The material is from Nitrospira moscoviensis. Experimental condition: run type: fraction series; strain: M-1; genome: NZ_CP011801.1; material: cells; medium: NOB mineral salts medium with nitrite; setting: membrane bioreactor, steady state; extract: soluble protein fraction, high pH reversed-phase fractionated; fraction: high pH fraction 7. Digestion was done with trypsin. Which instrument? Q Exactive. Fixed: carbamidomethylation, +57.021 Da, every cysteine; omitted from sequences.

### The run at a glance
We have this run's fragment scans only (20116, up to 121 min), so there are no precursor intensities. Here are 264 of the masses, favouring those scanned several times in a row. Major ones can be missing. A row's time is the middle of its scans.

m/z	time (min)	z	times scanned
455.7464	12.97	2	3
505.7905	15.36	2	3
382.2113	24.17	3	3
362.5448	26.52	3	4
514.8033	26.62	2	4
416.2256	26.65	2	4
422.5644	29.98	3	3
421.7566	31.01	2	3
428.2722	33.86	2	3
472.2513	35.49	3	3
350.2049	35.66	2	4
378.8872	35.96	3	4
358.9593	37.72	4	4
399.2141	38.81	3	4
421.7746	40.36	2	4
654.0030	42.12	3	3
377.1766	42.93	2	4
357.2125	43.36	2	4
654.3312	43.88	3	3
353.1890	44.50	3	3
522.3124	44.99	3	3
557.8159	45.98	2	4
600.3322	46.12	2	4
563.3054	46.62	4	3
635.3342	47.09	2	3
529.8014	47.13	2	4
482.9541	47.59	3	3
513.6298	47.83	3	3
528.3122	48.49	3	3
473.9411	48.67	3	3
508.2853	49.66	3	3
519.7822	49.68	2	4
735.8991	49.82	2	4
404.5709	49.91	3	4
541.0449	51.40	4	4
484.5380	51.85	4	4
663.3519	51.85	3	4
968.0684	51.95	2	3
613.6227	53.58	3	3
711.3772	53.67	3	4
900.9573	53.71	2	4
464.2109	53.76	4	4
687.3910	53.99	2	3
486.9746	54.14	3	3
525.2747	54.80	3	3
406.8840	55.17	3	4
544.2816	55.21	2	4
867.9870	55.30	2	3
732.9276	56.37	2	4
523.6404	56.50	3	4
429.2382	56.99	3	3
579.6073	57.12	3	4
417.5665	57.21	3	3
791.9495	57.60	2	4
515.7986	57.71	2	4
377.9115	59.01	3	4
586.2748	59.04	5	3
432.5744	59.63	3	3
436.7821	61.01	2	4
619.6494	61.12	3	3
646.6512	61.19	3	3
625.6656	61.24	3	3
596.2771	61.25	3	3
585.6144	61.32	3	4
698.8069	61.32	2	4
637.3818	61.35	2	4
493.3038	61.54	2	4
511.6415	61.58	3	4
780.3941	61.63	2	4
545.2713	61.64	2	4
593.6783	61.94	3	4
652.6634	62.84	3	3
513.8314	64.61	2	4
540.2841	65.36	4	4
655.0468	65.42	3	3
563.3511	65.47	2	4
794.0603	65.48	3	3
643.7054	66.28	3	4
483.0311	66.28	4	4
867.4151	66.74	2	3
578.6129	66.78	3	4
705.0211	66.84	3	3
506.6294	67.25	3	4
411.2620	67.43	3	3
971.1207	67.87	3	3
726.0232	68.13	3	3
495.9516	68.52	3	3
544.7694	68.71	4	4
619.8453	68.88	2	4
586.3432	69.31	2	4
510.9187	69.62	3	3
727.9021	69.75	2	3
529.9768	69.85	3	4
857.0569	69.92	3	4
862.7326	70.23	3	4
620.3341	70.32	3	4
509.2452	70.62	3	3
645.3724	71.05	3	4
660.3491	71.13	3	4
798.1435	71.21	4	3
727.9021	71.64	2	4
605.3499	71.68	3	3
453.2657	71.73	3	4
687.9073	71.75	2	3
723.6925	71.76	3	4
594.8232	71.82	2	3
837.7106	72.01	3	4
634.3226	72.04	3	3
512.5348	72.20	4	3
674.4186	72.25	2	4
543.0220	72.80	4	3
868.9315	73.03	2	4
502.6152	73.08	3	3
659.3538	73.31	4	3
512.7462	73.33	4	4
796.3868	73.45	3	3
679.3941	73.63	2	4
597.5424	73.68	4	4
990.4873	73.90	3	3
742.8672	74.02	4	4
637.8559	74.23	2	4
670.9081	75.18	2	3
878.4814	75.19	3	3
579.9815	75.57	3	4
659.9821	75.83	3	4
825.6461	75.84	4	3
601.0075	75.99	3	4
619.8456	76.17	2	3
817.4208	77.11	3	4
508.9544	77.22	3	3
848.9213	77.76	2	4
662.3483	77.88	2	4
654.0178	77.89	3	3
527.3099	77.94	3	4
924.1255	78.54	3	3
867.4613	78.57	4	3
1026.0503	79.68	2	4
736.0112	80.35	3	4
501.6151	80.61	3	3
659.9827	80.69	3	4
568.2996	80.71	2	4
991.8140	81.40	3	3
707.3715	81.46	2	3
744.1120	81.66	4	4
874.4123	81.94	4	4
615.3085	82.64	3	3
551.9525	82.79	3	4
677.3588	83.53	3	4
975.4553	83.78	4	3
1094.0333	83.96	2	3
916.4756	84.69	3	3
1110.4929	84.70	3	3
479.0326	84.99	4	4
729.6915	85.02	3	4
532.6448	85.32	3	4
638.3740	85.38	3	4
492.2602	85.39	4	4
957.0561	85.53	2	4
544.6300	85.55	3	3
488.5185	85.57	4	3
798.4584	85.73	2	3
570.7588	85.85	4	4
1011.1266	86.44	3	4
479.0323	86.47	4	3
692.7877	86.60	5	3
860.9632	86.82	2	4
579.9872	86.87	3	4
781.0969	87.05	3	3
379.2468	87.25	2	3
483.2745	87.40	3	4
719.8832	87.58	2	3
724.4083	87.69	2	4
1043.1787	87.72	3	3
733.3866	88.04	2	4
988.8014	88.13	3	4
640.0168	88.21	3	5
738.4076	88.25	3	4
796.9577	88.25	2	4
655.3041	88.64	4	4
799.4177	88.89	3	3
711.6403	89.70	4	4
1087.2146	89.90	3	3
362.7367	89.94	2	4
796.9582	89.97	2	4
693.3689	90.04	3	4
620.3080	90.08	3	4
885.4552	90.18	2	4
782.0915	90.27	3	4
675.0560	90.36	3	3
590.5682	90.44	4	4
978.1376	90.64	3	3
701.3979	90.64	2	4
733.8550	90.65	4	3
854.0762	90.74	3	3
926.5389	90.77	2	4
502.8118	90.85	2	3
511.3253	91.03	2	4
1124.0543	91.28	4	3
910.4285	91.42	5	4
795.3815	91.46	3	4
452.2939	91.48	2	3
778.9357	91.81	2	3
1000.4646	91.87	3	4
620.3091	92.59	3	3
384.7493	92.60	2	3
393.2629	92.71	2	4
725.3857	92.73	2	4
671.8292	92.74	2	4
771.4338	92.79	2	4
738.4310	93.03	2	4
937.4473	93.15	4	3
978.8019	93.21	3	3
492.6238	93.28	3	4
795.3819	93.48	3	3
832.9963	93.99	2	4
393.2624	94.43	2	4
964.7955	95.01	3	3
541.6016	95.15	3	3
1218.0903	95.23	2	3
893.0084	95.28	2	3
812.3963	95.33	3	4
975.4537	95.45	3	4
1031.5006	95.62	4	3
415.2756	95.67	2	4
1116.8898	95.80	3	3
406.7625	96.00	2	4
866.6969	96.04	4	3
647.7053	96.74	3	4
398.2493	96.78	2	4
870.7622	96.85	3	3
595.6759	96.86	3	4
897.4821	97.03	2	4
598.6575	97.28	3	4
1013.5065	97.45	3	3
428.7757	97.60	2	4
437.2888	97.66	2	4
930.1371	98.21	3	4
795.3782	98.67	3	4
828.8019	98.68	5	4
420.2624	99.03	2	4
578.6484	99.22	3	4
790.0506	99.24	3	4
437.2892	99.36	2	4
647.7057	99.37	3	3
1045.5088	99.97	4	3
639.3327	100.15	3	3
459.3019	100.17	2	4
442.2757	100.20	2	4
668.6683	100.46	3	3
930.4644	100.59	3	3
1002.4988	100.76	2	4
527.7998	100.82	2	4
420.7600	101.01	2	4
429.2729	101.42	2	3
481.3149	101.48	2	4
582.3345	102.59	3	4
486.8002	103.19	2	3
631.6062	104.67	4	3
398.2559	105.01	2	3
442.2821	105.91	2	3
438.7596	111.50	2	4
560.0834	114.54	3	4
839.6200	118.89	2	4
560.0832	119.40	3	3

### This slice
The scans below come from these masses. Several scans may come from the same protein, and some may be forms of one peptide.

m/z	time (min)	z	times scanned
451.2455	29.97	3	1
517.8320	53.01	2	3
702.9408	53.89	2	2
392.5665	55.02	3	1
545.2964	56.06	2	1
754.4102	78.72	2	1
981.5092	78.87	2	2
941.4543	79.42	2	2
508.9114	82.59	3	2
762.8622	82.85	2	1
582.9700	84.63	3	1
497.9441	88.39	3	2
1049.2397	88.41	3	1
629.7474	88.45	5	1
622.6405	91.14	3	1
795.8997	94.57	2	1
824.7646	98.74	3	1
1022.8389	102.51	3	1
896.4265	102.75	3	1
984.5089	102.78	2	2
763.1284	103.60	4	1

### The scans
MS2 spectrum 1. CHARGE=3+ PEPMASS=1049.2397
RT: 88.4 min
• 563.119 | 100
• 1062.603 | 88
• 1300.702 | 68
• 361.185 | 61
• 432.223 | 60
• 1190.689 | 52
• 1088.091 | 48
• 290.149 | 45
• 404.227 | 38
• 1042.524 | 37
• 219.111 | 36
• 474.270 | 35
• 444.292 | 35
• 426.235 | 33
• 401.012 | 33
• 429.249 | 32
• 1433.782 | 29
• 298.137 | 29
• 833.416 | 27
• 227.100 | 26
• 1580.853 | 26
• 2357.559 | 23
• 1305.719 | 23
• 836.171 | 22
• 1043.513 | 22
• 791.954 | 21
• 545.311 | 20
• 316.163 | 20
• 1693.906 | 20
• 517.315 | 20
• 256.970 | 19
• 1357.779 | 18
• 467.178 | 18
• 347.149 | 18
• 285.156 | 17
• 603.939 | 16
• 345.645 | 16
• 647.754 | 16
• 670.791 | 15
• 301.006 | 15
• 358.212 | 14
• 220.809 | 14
Interpreted peaks:
y4: 444.292
y10: 1062.603
y11: 1190.689
y12: 1305.719
y14: 1433.782
y15: 1580.853
y16: 1693.906
y21^2: 1088.091
y25^2: 1300.702
b2: 219.111
b3: 290.149
b4: 361.185
b5: 432.223
b6: 545.311
y9-H2O^2: 474.270
a5: 404.227
int(PE): 227.100
int(PEA): 298.137
int(PEAK): 426.235
Interpretation: AFAAALPEAKPGDLVLFGADKPAVVHDVLGR at M+1 (0.90)

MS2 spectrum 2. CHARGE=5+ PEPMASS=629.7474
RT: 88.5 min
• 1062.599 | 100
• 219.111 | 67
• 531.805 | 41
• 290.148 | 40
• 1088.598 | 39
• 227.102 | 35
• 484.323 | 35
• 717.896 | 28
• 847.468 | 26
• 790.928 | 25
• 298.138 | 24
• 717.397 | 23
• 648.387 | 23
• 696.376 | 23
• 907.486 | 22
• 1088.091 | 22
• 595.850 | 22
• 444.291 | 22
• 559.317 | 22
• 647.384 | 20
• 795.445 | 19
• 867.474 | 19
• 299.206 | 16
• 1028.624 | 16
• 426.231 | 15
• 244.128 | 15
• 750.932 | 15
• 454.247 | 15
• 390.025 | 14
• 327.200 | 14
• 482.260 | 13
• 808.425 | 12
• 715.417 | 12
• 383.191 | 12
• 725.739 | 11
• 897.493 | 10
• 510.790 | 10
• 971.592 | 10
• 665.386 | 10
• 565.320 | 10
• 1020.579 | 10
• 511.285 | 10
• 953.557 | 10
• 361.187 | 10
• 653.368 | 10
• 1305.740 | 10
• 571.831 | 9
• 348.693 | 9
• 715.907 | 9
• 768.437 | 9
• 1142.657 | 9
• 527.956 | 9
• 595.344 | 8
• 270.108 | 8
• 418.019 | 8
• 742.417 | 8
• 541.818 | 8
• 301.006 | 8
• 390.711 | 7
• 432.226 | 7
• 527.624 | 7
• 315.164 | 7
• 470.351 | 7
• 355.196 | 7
Interpreted peaks:
y4: 444.291
y5: 559.317
y6: 696.376
y6^2: 348.693
y7: 795.445
y10: 1062.599
y10^2: 531.805
y11^2: 595.850
y12: 1305.740
y12^2: 653.368
y14^2: 717.397
y15^2: 790.928
y15^3: 527.624
y16^2: 847.468
y16^3: 565.320
y18^2: 953.557
y21^2: 1088.091
y21^3: 725.739
y22^3: 768.437
y25^3: 867.474
b2: 219.111
b3: 290.148
b4: 361.187
b5: 432.226
b15-NH3^2: 717.896
int(PE): 227.102
int(DK): 244.128
int(PGD): 270.108
int(PEA): 298.138
int(ADK): 315.164
int(AAAL): 327.200
int(PGDL): 383.191
int(PEAK): 426.231
int(PGDLV): 482.260
int(PGDLVL): 595.344
y15^3 13C: 527.956
y21^2 13C: 1088.598
Interpretation: AFAAALPEAKPGDLVLFGADKPAVVHDVLGR (0.99)

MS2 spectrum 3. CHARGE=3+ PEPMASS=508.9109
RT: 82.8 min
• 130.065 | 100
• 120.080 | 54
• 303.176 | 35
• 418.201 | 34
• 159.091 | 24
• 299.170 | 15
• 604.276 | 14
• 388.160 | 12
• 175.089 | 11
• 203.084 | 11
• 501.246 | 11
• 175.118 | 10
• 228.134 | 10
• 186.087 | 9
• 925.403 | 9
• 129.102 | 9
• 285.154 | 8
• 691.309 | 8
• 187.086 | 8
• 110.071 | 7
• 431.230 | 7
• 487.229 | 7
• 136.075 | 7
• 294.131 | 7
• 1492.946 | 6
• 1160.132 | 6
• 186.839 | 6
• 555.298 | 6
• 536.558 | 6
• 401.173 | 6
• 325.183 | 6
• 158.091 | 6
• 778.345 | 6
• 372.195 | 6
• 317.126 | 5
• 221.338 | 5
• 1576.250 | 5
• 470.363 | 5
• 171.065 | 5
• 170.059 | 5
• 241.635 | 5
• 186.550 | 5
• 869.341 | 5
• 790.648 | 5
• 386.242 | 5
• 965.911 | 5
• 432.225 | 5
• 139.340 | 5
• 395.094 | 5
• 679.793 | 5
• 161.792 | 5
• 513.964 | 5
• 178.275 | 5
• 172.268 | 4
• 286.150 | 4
Interpreted peaks:
y1: 175.118
y3: 303.176
y4: 418.201
y5: 604.276
y6: 691.309
y7: 778.345
y8: 925.403
b2: 203.084
b5: 501.246
y1-NH3: 158.091
y3-NH3: 286.150
y4-NH3: 401.173
y5-NH3^2: 294.131
a2: 175.089
int(NA): 186.087
int(IN): 228.134
int(NAV): 285.154
int(AIN): 299.170
F immonium: 120.080
W immonium: 159.091
Interpretation: MAINAVFSSWN(+0.98)GAR (0.99)

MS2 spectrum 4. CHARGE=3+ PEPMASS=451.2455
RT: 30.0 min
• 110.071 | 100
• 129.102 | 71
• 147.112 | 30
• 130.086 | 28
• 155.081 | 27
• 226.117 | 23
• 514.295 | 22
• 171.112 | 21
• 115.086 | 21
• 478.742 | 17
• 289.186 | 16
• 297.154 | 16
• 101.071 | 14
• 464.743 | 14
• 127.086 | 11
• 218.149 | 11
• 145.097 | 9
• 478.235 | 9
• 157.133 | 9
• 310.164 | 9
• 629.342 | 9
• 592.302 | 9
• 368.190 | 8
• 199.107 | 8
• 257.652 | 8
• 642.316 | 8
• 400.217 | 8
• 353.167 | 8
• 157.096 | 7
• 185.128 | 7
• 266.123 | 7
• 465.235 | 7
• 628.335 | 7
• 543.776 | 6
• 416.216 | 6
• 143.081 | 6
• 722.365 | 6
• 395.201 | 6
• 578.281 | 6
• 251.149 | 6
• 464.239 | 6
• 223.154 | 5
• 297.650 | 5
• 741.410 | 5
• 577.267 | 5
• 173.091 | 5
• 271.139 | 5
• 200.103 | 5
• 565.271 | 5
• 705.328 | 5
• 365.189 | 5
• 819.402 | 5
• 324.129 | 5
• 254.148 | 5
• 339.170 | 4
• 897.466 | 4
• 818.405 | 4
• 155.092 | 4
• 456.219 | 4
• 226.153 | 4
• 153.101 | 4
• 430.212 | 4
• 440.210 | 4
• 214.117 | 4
Interpreted peaks:
y1: 147.112
y4: 456.219
y6: 642.316
y9: 897.466
b2: 185.128
y1-H2O: 129.102
y1-NH3: 130.086
a2: 157.133
int(AAA): 214.117
int(AAQ): 271.139
Q immonium: 101.071
H immonium: 110.071
Interpretation: LAAAQAALSVHDGK (0.90)

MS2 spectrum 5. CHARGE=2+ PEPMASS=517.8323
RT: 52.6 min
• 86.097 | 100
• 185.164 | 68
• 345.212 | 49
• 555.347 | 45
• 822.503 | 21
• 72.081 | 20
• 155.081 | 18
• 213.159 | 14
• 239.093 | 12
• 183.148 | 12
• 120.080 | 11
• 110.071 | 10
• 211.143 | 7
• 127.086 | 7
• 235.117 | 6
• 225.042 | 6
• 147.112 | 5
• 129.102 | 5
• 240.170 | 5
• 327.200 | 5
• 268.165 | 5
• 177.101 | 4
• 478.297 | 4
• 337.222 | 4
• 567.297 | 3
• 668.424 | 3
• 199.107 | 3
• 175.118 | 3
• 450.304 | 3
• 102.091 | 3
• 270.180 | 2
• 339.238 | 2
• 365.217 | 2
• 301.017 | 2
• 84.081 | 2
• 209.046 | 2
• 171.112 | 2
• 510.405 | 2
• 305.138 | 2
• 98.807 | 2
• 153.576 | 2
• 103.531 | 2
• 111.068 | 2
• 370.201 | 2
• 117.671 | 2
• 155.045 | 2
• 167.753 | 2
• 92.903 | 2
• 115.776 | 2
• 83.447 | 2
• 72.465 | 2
Interpreted peaks:
y1: 147.112
y3: 345.212
y5: 555.347
y6: 668.424
y8: 822.503
b2: 213.159
b3: 270.180
y1-H2O: 129.102
y3-H2O: 327.200
a2: 185.164
int(GP-CO): 127.086
int(GP): 155.081
int(PT-CO): 171.112
int(PI-CO): 183.148
int(PT): 199.107
int(PI): 211.143
int(GPI): 268.165
int(GPIP): 365.217
V immonium: 72.081
K-NH3 immonium: 84.081
L/I immonium: 86.097
Interpretation: IVGPIPLPTK (0.99)

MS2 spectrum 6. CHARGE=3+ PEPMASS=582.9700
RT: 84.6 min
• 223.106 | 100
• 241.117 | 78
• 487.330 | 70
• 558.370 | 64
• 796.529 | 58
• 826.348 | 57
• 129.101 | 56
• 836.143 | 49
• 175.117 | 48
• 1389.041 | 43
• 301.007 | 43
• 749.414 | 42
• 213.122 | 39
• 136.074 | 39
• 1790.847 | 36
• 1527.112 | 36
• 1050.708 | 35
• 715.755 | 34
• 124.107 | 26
Interpreted peaks:
y1: 175.117
y4: 487.330
y5: 558.370
a2: 223.106
Y immonium: 136.074
Interpretation: SYPPGMWDAALAALKR (0.60)

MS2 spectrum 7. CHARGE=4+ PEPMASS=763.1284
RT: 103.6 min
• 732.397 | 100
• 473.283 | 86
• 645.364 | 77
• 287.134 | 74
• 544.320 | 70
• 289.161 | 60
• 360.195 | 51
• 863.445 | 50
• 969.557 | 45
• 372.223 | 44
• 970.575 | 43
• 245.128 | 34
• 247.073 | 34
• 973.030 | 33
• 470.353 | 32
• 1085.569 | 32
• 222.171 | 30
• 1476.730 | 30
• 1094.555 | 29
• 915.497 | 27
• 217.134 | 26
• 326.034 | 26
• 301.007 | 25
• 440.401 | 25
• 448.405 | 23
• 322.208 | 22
Interpreted peaks:
y3: 289.161
y4: 360.195
y5: 473.283
y6: 544.320
y7: 645.364
y8: 732.397
y9: 863.445
b3: 287.134
y22-H2O^2: 1085.569
int(PF-CO): 217.134
int(PF): 245.128
int(MD): 247.073
Interpretation: TANIMDTDPFAVLDREGVGALMSTAIAGGR (0.90)

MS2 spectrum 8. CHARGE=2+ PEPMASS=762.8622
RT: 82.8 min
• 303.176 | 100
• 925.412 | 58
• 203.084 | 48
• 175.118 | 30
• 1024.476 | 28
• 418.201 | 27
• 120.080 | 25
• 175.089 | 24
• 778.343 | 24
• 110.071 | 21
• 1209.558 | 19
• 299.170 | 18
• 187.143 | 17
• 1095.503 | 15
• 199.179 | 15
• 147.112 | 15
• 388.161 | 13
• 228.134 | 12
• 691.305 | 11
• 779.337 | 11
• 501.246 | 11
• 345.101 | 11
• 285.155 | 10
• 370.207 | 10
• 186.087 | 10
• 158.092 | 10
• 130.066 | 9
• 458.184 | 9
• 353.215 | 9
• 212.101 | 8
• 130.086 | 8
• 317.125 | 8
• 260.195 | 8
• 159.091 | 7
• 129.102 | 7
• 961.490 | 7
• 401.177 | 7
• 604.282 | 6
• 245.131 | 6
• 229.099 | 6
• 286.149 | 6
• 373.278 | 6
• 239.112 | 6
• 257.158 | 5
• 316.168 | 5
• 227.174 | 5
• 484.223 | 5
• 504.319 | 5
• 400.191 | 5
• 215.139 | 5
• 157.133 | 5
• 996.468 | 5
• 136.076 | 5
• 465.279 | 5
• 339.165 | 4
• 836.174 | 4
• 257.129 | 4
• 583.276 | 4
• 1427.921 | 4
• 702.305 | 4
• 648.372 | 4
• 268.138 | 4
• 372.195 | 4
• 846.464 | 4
The same neutral mass as scan 3, in a different charge state and at about the same time. The peaks in common include scan 3's b5, y1, y3, y4, y5, y6, y7 and y8.
Interpreted peaks:
y1: 175.118
y3: 303.176
y4: 418.201
y5: 604.282
y6: 691.305
y7: 778.343
y8: 925.412
y9: 1024.476
y11: 1209.558
b2: 203.084
b3: 316.168
b5: 501.246
y1-NH3: 158.092
y3-NH3: 286.149
y4-H2O: 400.191
y4-NH3: 401.177
b5-NH3: 484.223
a2: 175.089
int(NA): 186.087
int(IN): 228.134
int(NAV): 285.155
int(AIN): 299.170
int(AINA): 370.207
F immonium: 120.080
W immonium: 159.091
Interpretation: MAINAVFSSWN(+0.98)GAR (0.99)

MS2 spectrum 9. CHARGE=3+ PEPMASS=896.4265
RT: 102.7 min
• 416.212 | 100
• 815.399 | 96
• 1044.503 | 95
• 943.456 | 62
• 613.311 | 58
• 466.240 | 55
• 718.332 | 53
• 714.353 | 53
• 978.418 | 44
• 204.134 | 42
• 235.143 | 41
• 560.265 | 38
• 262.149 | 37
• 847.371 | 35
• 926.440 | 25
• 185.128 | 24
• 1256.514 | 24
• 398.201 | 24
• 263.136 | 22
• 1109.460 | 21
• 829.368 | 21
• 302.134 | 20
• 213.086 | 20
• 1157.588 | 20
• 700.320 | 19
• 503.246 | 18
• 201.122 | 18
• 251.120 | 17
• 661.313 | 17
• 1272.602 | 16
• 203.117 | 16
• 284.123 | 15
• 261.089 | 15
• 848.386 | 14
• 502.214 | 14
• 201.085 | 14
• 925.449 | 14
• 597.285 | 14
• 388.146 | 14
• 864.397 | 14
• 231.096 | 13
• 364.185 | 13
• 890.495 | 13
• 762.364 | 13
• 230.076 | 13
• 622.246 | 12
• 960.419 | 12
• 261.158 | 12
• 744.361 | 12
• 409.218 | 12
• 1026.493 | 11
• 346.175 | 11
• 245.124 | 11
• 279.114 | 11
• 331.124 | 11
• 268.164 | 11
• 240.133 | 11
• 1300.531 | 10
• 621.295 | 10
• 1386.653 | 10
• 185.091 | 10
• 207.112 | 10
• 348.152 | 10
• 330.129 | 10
Interpreted peaks:
y2: 262.149
y3: 409.218
y4: 466.240
y5: 613.311
y6: 714.353
y7: 815.399
y8: 943.456
y9: 1044.503
y10: 1157.588
y11: 1272.602
y12: 1386.653
y13^2: 744.361
b2: 185.128
b7: 762.364
y2-NH3: 245.124
y8-H2O: 925.449
y8-NH3: 926.440
y9-H2O: 1026.493
b3-H2O: 268.164
b6-H2O: 597.285
int(EA): 201.085
int(TE-H2O): 213.086
int(ND): 230.076
int(TE): 231.096
int(ATE-H2O): 284.123
int(ATE): 302.134
int(EAE): 330.129
int(TND): 331.124
int(AEF): 348.152
int(GTND): 388.146
Interpretation: IATEAEFFSFGTNDLTQTTFGFSR (0.90)

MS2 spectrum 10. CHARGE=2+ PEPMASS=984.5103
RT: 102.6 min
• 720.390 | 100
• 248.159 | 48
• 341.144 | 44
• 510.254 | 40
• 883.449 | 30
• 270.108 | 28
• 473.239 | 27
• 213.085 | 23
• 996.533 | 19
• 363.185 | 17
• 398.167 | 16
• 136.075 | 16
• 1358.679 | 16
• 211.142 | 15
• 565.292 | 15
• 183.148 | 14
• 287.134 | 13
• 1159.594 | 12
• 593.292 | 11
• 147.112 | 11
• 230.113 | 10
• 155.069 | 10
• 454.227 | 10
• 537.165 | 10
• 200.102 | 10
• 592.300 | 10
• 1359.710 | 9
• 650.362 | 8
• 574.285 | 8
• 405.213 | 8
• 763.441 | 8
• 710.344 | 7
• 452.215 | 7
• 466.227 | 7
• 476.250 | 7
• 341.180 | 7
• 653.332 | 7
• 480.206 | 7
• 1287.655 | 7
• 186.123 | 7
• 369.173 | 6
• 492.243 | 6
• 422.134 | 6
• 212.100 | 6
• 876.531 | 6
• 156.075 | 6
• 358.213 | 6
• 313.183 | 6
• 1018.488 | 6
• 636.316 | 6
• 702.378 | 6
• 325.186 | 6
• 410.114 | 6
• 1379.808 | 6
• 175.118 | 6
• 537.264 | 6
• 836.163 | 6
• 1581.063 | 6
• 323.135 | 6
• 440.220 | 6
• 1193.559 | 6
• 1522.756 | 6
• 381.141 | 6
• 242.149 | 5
Interpreted peaks:
y1: 147.112
y2: 248.159
y3: 363.185
y4: 510.254
y6: 720.390
y7: 883.449
y8: 996.533
y9: 1159.594
y10: 1287.655
y11: 1358.679
b4: 369.173
y4-H2O: 492.243
y6-H2O: 702.378
b5-NH3: 480.206
b6-H2O: 592.300
b6-NH3: 593.292
a4: 341.180
int(PI-CO): 183.148
int(AQ): 200.102
int(PI): 211.142
int(PD): 213.085
int(QL): 242.149
int(GPD): 270.108
int(QLA): 313.183
int(PDQ): 341.144
int(GPDQ): 398.167
int(QYL): 405.213
int(PDQL): 454.227
int(PIFD): 473.239
int(LAQY): 476.250
int(YLYP): 537.264
int(PIFDT): 574.285
Y immonium: 136.075
Interpretation: VGPDQLAQYLYPIFDTK (0.90)

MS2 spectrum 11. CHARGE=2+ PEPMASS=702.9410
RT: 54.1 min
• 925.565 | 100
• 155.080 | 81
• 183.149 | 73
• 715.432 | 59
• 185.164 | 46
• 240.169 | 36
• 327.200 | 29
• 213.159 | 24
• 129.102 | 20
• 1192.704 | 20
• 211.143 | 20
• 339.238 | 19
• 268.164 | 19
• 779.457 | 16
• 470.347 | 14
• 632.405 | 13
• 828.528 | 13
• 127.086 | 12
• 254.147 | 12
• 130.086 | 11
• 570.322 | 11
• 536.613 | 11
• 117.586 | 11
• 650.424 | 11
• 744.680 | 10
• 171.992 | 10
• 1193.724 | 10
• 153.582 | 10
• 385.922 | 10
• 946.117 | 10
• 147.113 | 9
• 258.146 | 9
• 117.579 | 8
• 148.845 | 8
Compared with scan 5, this peptide measures about 370.22 Da heavier. Recurring here: scan 5's b2 and y1. Shifted by that mass: that scan's y3 to 715.432 (y6 here), y5 to 925.565 (y8 here).
Interpreted peaks:
y1: 147.113
y6: 715.432
y7: 828.528
y8: 925.565
b2: 213.159
y1-H2O: 129.102
y1-NH3: 130.086
y2-H2O: 258.146
a2: 185.164
int(VGP): 254.147
int(GPI): 268.164
int(PTK): 327.200
int(PLPTKI): 650.424
Interpretation: IVGPIPLPTKIEK (0.90)

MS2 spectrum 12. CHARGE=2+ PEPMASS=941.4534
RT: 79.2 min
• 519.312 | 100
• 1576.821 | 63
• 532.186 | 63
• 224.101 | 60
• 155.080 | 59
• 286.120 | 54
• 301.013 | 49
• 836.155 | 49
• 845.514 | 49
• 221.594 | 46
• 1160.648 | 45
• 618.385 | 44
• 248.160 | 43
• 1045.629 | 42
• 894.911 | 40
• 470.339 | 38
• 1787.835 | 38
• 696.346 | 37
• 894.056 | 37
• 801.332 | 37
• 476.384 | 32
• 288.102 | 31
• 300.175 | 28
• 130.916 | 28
Interpreted peaks:
y2: 248.160
y5: 519.312
y6: 618.385
y8: 845.514
y10: 1045.629
y11: 1160.648
y15: 1576.821
b3-H2O: 288.102
Interpretation: ASM(+15.99)PGMMDTVLNVGLTTK (0.90)

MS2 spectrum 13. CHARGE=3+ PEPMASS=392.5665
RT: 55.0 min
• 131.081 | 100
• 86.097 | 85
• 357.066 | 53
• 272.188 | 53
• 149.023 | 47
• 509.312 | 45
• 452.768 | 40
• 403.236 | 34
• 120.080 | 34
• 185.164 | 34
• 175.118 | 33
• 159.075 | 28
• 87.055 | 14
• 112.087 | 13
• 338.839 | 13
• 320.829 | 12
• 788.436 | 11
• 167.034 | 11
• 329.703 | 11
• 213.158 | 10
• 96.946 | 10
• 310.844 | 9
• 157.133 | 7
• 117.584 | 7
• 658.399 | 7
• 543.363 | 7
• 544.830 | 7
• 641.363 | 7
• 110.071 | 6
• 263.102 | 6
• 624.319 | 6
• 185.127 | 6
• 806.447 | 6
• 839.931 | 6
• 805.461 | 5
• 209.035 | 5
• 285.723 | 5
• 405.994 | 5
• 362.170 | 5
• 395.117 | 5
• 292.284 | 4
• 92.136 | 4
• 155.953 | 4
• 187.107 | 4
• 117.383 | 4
Interpreted peaks:
y1: 175.118
y4: 543.363
y4^2: 272.188
y5: 658.399
y5^2: 329.703
y6: 805.461
y6^2: 403.236
y7^2: 452.768
y8^2: 509.312
y9^2: 544.830
b2: 159.075
y5-NH3: 641.363
y6-NH3: 788.436
a2: 131.081
int(AL-CO): 157.133
int(AL): 185.127
int(LV-CO): 185.164
int(LV): 213.158
int(FD): 263.102
int(VFD): 362.170
L/I immonium: 86.097
R-NH3 immonium: 112.087
F immonium: 120.080
Interpretation: SALVFDVIRR (0.99)

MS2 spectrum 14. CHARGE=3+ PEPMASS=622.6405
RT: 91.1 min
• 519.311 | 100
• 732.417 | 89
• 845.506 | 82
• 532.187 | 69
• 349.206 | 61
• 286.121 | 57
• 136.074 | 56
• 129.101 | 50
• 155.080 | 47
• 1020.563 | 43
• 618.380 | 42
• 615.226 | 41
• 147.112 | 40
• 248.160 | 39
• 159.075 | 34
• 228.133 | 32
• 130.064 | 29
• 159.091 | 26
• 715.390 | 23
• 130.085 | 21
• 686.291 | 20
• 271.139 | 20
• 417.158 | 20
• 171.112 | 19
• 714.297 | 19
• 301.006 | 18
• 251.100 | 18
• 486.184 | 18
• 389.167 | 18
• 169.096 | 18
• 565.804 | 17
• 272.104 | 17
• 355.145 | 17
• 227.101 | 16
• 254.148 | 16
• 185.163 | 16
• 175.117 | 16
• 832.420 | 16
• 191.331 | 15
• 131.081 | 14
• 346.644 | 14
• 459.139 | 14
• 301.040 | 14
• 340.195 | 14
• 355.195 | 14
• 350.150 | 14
Compared with scan 12, the neutral mass is about 15.99 Da lighter. Shared peaks include that scan's y2, y5, y6 and y8.
Interpreted peaks:
y1: 147.112
y2: 248.160
y3: 349.206
y5: 519.311
y6: 618.380
y7: 732.417
y8: 845.506
b2: 159.075
y1-H2O: 129.101
y1-NH3: 130.085
y7-NH3: 715.390
b3-H2O: 272.104
a2: 131.081
int(NVG): 271.139
int(MPG): 286.121
int(MPGM): 417.158
int(PGMMD): 532.187
Interpretation: ASMPGMMDTVLNVGLTTK (0.90)

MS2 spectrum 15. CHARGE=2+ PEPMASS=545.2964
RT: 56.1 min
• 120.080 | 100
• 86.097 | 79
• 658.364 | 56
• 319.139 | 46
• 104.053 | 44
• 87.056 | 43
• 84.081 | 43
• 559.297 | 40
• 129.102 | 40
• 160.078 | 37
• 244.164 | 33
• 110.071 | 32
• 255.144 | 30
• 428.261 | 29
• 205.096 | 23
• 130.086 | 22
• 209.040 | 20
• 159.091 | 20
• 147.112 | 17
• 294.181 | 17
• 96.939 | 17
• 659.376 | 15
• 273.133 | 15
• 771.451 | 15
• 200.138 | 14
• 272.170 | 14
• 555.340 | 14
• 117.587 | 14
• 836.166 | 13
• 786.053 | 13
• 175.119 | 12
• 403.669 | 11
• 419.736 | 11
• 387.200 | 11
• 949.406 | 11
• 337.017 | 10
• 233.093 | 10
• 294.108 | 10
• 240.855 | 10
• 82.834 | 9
Interpreted peaks:
y1: 175.119
y2: 272.170
y4: 428.261
y5: 559.297
y6: 658.364
y7: 771.451
b2: 205.096
b3: 319.139
y2-NH3: 255.144
L/I immonium: 86.097
N immonium: 87.056
M immonium: 104.053
F immonium: 120.080
Interpretation: FGNIVMGVPR (0.99)

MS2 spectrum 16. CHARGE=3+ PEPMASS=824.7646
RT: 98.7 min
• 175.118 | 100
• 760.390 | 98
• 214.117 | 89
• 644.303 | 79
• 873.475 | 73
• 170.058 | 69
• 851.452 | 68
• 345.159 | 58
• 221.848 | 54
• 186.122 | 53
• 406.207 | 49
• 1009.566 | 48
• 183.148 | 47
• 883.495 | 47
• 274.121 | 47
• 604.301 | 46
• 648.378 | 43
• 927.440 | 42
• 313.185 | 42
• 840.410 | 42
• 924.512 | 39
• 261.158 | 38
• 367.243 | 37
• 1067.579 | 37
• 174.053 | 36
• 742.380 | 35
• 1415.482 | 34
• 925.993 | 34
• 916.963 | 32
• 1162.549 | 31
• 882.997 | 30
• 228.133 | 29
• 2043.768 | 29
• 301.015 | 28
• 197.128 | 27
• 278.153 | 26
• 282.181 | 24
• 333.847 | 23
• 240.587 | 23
Interpreted peaks: no assignments
Interpretation: no reliable match

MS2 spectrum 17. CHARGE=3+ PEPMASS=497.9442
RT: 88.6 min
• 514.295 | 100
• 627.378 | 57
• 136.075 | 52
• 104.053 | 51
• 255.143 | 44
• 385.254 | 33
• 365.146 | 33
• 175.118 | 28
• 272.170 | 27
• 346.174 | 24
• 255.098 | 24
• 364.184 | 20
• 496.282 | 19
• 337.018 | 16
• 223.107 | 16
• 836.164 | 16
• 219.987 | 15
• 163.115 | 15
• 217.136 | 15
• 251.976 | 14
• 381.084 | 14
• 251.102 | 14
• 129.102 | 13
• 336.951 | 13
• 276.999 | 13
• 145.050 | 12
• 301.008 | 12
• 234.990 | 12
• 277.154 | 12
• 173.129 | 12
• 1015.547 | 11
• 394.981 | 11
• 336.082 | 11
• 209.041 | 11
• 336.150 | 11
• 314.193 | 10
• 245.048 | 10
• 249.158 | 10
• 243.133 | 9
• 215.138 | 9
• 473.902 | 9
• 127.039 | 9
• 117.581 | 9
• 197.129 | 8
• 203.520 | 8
Interpreted peaks:
y1: 175.118
y2: 272.170
y3: 385.254
y4: 514.295
y5: 627.378
y5^2: 314.193
y9: 1015.547
b3: 364.184
y2-NH3: 255.143
y4-H2O: 496.282
b3-H2O: 346.174
a2: 173.129
int(IE-CO): 215.138
int(SY-CO): 223.107
int(IE): 243.133
int(YL-CO): 249.158
int(SY): 251.102
int(YL): 277.154
M immonium: 104.053
Y immonium: 136.075
Interpretation: LSYLVGTMIELPR (0.99)

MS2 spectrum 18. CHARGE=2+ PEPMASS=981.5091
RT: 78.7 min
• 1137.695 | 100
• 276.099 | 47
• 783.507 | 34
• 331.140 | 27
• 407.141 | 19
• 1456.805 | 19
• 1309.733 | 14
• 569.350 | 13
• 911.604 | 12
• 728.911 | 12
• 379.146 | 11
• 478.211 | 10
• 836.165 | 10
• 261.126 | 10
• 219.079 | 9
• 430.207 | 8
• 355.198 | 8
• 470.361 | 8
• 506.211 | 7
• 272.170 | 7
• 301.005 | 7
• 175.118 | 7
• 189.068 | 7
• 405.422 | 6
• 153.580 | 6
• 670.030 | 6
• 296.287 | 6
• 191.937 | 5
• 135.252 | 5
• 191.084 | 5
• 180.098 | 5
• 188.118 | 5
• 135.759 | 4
Interpreted peaks:
y1: 175.118
y7: 783.507
y8: 911.604
y10: 1137.695
y10^2: 569.350
y12: 1309.733
y13: 1456.805
y13^2: 728.911
b2: 219.079
b3: 276.099
b4: 407.141
b5: 506.211
a2: 191.084
a4: 379.146
a5: 478.211
int(MG): 189.068
int(PEK): 355.198
Interpretation: SMGMVFGDPEKPLLVSVR (0.99)

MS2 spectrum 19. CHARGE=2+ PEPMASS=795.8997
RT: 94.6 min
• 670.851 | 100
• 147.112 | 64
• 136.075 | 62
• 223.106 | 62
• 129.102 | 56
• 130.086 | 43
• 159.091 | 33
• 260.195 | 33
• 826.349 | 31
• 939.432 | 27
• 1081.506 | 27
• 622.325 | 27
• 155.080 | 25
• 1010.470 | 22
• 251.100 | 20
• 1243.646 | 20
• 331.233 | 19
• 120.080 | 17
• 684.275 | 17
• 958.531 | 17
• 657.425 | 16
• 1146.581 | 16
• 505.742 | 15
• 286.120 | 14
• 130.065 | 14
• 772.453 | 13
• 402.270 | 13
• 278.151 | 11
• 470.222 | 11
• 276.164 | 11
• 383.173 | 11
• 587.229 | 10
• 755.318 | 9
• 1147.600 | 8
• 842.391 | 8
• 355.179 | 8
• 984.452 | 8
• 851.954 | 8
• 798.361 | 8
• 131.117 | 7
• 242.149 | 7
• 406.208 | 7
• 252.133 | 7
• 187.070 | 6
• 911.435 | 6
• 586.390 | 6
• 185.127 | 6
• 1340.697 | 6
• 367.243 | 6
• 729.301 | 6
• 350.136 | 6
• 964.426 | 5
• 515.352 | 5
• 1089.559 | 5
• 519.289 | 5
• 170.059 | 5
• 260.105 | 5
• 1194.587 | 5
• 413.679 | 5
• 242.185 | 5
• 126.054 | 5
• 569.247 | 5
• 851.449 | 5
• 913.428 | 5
Interpreted peaks:
y1: 147.112
y2: 260.195
y3: 331.233
y4: 402.270
y5: 515.352
y6: 586.390
y7: 657.425
y8: 772.453
y9: 958.531
y10: 1089.559
y11: 1146.581
y12: 1243.646
y12^2: 622.325
y13: 1340.697
y13^2: 670.851
b2: 251.100
y1-H2O: 129.102
y1-NH3: 130.086
y2-H2O: 242.185
a2: 223.106
int(PG): 155.080
int(AL): 185.127
int(DA): 187.070
int(PPG): 252.133
int(PGM): 286.120
int(PPGM): 383.173
int(PPGMW): 569.247
int(PGMWD): 587.229
int(PPGMWD): 684.275
Y immonium: 136.075
W immonium: 159.091
Interpretation: SYPPGMWDAALAALK (0.99)

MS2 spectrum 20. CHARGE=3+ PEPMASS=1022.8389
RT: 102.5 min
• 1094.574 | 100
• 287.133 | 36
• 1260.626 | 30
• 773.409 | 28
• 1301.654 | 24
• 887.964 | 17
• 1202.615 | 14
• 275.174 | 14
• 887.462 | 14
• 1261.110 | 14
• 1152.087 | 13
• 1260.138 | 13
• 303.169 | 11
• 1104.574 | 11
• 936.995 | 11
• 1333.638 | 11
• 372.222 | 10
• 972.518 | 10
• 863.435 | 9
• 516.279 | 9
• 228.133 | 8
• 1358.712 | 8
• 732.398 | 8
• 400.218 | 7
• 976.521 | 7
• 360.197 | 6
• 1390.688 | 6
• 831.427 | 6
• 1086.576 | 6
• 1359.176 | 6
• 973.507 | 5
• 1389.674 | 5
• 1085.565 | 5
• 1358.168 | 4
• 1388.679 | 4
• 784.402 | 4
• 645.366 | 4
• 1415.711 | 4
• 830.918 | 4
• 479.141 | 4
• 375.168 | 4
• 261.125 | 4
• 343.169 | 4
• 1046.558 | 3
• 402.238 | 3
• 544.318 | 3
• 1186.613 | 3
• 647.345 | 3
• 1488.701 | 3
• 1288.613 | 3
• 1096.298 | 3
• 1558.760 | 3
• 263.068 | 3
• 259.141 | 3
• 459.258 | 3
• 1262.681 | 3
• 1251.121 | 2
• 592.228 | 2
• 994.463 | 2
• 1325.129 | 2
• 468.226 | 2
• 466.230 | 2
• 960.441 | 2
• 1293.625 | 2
Interpreted peaks:
y4: 360.197
y6: 544.318
y7: 645.366
y8: 732.398
y9: 863.435
y10: 976.521
y12: 1104.574
y16^2: 773.409
y17^2: 830.918
y18^2: 887.462
y19^2: 936.995
y20^2: 972.518
y22^2: 1094.574
y23^2: 1152.087
y24^2: 1202.615
y25^2: 1260.138
y26^2: 1333.638
b3: 287.133
b4: 400.218
y4-NH3: 343.169
y12-H2O: 1086.576
y13-NH3: 1186.613
y22-H2O^2: 1085.565
y25-H2O^2: 1251.121
y26-NH3^2: 1325.129
a3: 259.141
a4: 372.222
int(NI): 228.133
int(IM(+15.99)): 261.125
int(M(+15.99)D): 263.068
int(NIM(+15.99)): 375.168
int(M(+15.99)DTD): 479.141
y17^2 13C: 831.427
y18^2 13C: 887.964
Interpretation: TANIM(+15.99)DTDPFAVLDREGVGALMSTAIAGGR at M+1 (0.99)

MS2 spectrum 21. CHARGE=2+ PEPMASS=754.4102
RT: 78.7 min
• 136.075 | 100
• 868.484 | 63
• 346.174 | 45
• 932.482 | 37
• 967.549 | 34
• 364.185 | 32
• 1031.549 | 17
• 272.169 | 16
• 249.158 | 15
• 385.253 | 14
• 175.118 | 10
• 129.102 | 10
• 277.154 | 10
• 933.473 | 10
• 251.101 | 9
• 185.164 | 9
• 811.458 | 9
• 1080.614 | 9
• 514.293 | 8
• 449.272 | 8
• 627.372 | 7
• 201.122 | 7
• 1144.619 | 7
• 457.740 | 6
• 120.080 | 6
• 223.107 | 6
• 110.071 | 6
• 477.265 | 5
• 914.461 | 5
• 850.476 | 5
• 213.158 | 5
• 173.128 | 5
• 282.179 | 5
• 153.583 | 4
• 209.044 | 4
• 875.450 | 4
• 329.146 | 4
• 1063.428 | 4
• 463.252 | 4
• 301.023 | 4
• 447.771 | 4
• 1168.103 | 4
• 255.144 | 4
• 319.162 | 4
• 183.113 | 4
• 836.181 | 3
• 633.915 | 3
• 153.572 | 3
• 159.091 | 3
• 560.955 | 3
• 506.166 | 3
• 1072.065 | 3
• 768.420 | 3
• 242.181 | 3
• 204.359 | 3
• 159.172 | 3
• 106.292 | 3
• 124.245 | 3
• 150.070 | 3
Relative to scan 17, the neutral mass is about 16.00 Da heavier. The peaks in common include that scan's b3, y1, y2, y3, y4 and y5. Moved by the same mass: that scan's y9 to 1031.549.
Interpreted peaks:
y1: 175.118
y2: 272.169
y3: 385.253
y4: 514.293
y5: 627.372
y7: 875.450
y8: 932.482
y9: 1031.549
y10: 1144.619
b2: 201.122
b3: 364.185
b4: 477.265
y2-NH3: 255.144
y7-CH4SO: 811.458
y8-CH4SO: 868.484
y8-H2O: 914.461
y8-H2O^2: 457.740
y9-CH4SO: 967.549
b2-H2O: 183.113
b3-H2O: 346.174
a2: 173.128
a4: 449.272
int(LV-CO): 185.164
int(LV): 213.158
int(SY-CO): 223.107
int(YL-CO): 249.158
int(SY): 251.101
int(YL): 277.154
int(SYLV): 463.252
Y immonium: 136.075
Interpretation: LSYLVGTM(+15.99)IELPR (0.99)

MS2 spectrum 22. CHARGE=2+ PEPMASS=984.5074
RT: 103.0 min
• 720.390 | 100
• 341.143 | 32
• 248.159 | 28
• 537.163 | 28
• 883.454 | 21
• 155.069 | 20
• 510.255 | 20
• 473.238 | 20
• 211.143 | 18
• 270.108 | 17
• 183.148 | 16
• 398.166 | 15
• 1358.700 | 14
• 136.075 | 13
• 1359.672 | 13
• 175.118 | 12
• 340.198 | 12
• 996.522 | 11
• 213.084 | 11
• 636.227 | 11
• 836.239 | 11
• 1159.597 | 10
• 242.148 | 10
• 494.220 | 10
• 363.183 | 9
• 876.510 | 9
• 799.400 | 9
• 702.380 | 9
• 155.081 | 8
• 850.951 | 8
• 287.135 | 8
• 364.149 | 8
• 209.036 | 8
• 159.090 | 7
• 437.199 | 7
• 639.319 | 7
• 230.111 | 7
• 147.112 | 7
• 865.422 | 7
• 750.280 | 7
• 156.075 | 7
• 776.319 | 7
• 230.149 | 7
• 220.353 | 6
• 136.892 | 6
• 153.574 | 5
The same precursor as scan 10 and at about the same time. Shared peaks include that scan's y2, y3, y4, y6, y7, y8, y9 and y11.
Interpreted peaks:
y1: 147.112
y2: 248.159
y3: 363.183
y4: 510.255
y6: 720.390
y7: 883.454
y8: 996.522
y9: 1159.597
y11: 1358.700
y2-H2O: 230.149
y6-H2O: 702.380
int(GPD): 270.108
int(PDQ): 341.143
int(FDT): 364.149
int(GPDQ): 398.166
int(PIFD): 473.238
Y immonium: 136.075
Interpretation: VGPDQLAQYLYPIFDTK (0.99)

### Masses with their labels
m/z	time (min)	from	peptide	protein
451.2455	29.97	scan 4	LAAAQAALSVHDGK	ppdK
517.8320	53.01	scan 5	IVGPIPLPTK	rpsJ
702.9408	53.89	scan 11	IVGPIPLPTKIEK	rpsJ
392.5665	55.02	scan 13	SALVFDVIRR	cysS
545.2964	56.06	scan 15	FGNIVMGVPR	ppdK
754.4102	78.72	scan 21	LSYLVGTM(+15.99)IELPR	ppdK
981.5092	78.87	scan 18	SMGMVFGDPEKPLLVSVR	ppdK
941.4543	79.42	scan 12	ASM(+15.99)PGMMDTVLNVGLTTK	ppdK
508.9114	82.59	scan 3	MAINAVFSSWN(+0.98)GAR	ppdK
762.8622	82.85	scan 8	MAINAVFSSWN(+0.98)GAR	ppdK
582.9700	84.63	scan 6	SYPPGMWDAALAALKR (uncertain)	ppdK, if the peptide is right
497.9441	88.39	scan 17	LSYLVGTMIELPR	ppdK
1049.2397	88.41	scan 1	AFAAALPEAKPGDLVLFGADKPAVVHDVLGR at M+1	aspS
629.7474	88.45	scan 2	AFAAALPEAKPGDLVLFGADKPAVVHDVLGR	aspS
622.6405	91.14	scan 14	ASMPGMMDTVLNVGLTTK	ppdK
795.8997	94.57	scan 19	SYPPGMWDAALAALK	ppdK
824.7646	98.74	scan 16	no label	-
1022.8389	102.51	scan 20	TANIM(+15.99)DTDPFAVLDREGVGALMSTAIAGGR at M+1	ppdK
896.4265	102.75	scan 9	IATEAEFFSFGTNDLTQTTFGFSR	ppdK
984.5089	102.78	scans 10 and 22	VGPDQLAQYLYPIFDTK	ppdK
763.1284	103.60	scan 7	TANIMDTDPFAVLDREGVGALMSTAIAGGR	ppdK

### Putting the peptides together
- Scans 3, 4, 7, 8, 9, 10, 12, 14, 15, 17, 18, 19, 20, 21 and 22: 10 peptides of Pyruvate, phosphate dikinase (ppdK, A0A0K2GF53). These scans cover residues 61-75, 80-97, 102-119, 145-154, 210-223, 372-388, 761-773, 781-804, 816-845 and 889-902 of its 935 residues. Scan 6 may belong here too.
- Scans 5 and 11: 2 peptides of Small ribosomal subunit protein uS10 (rpsJ, A0A0K2G9K4). These scans cover residues 37-49 of its 103 residues.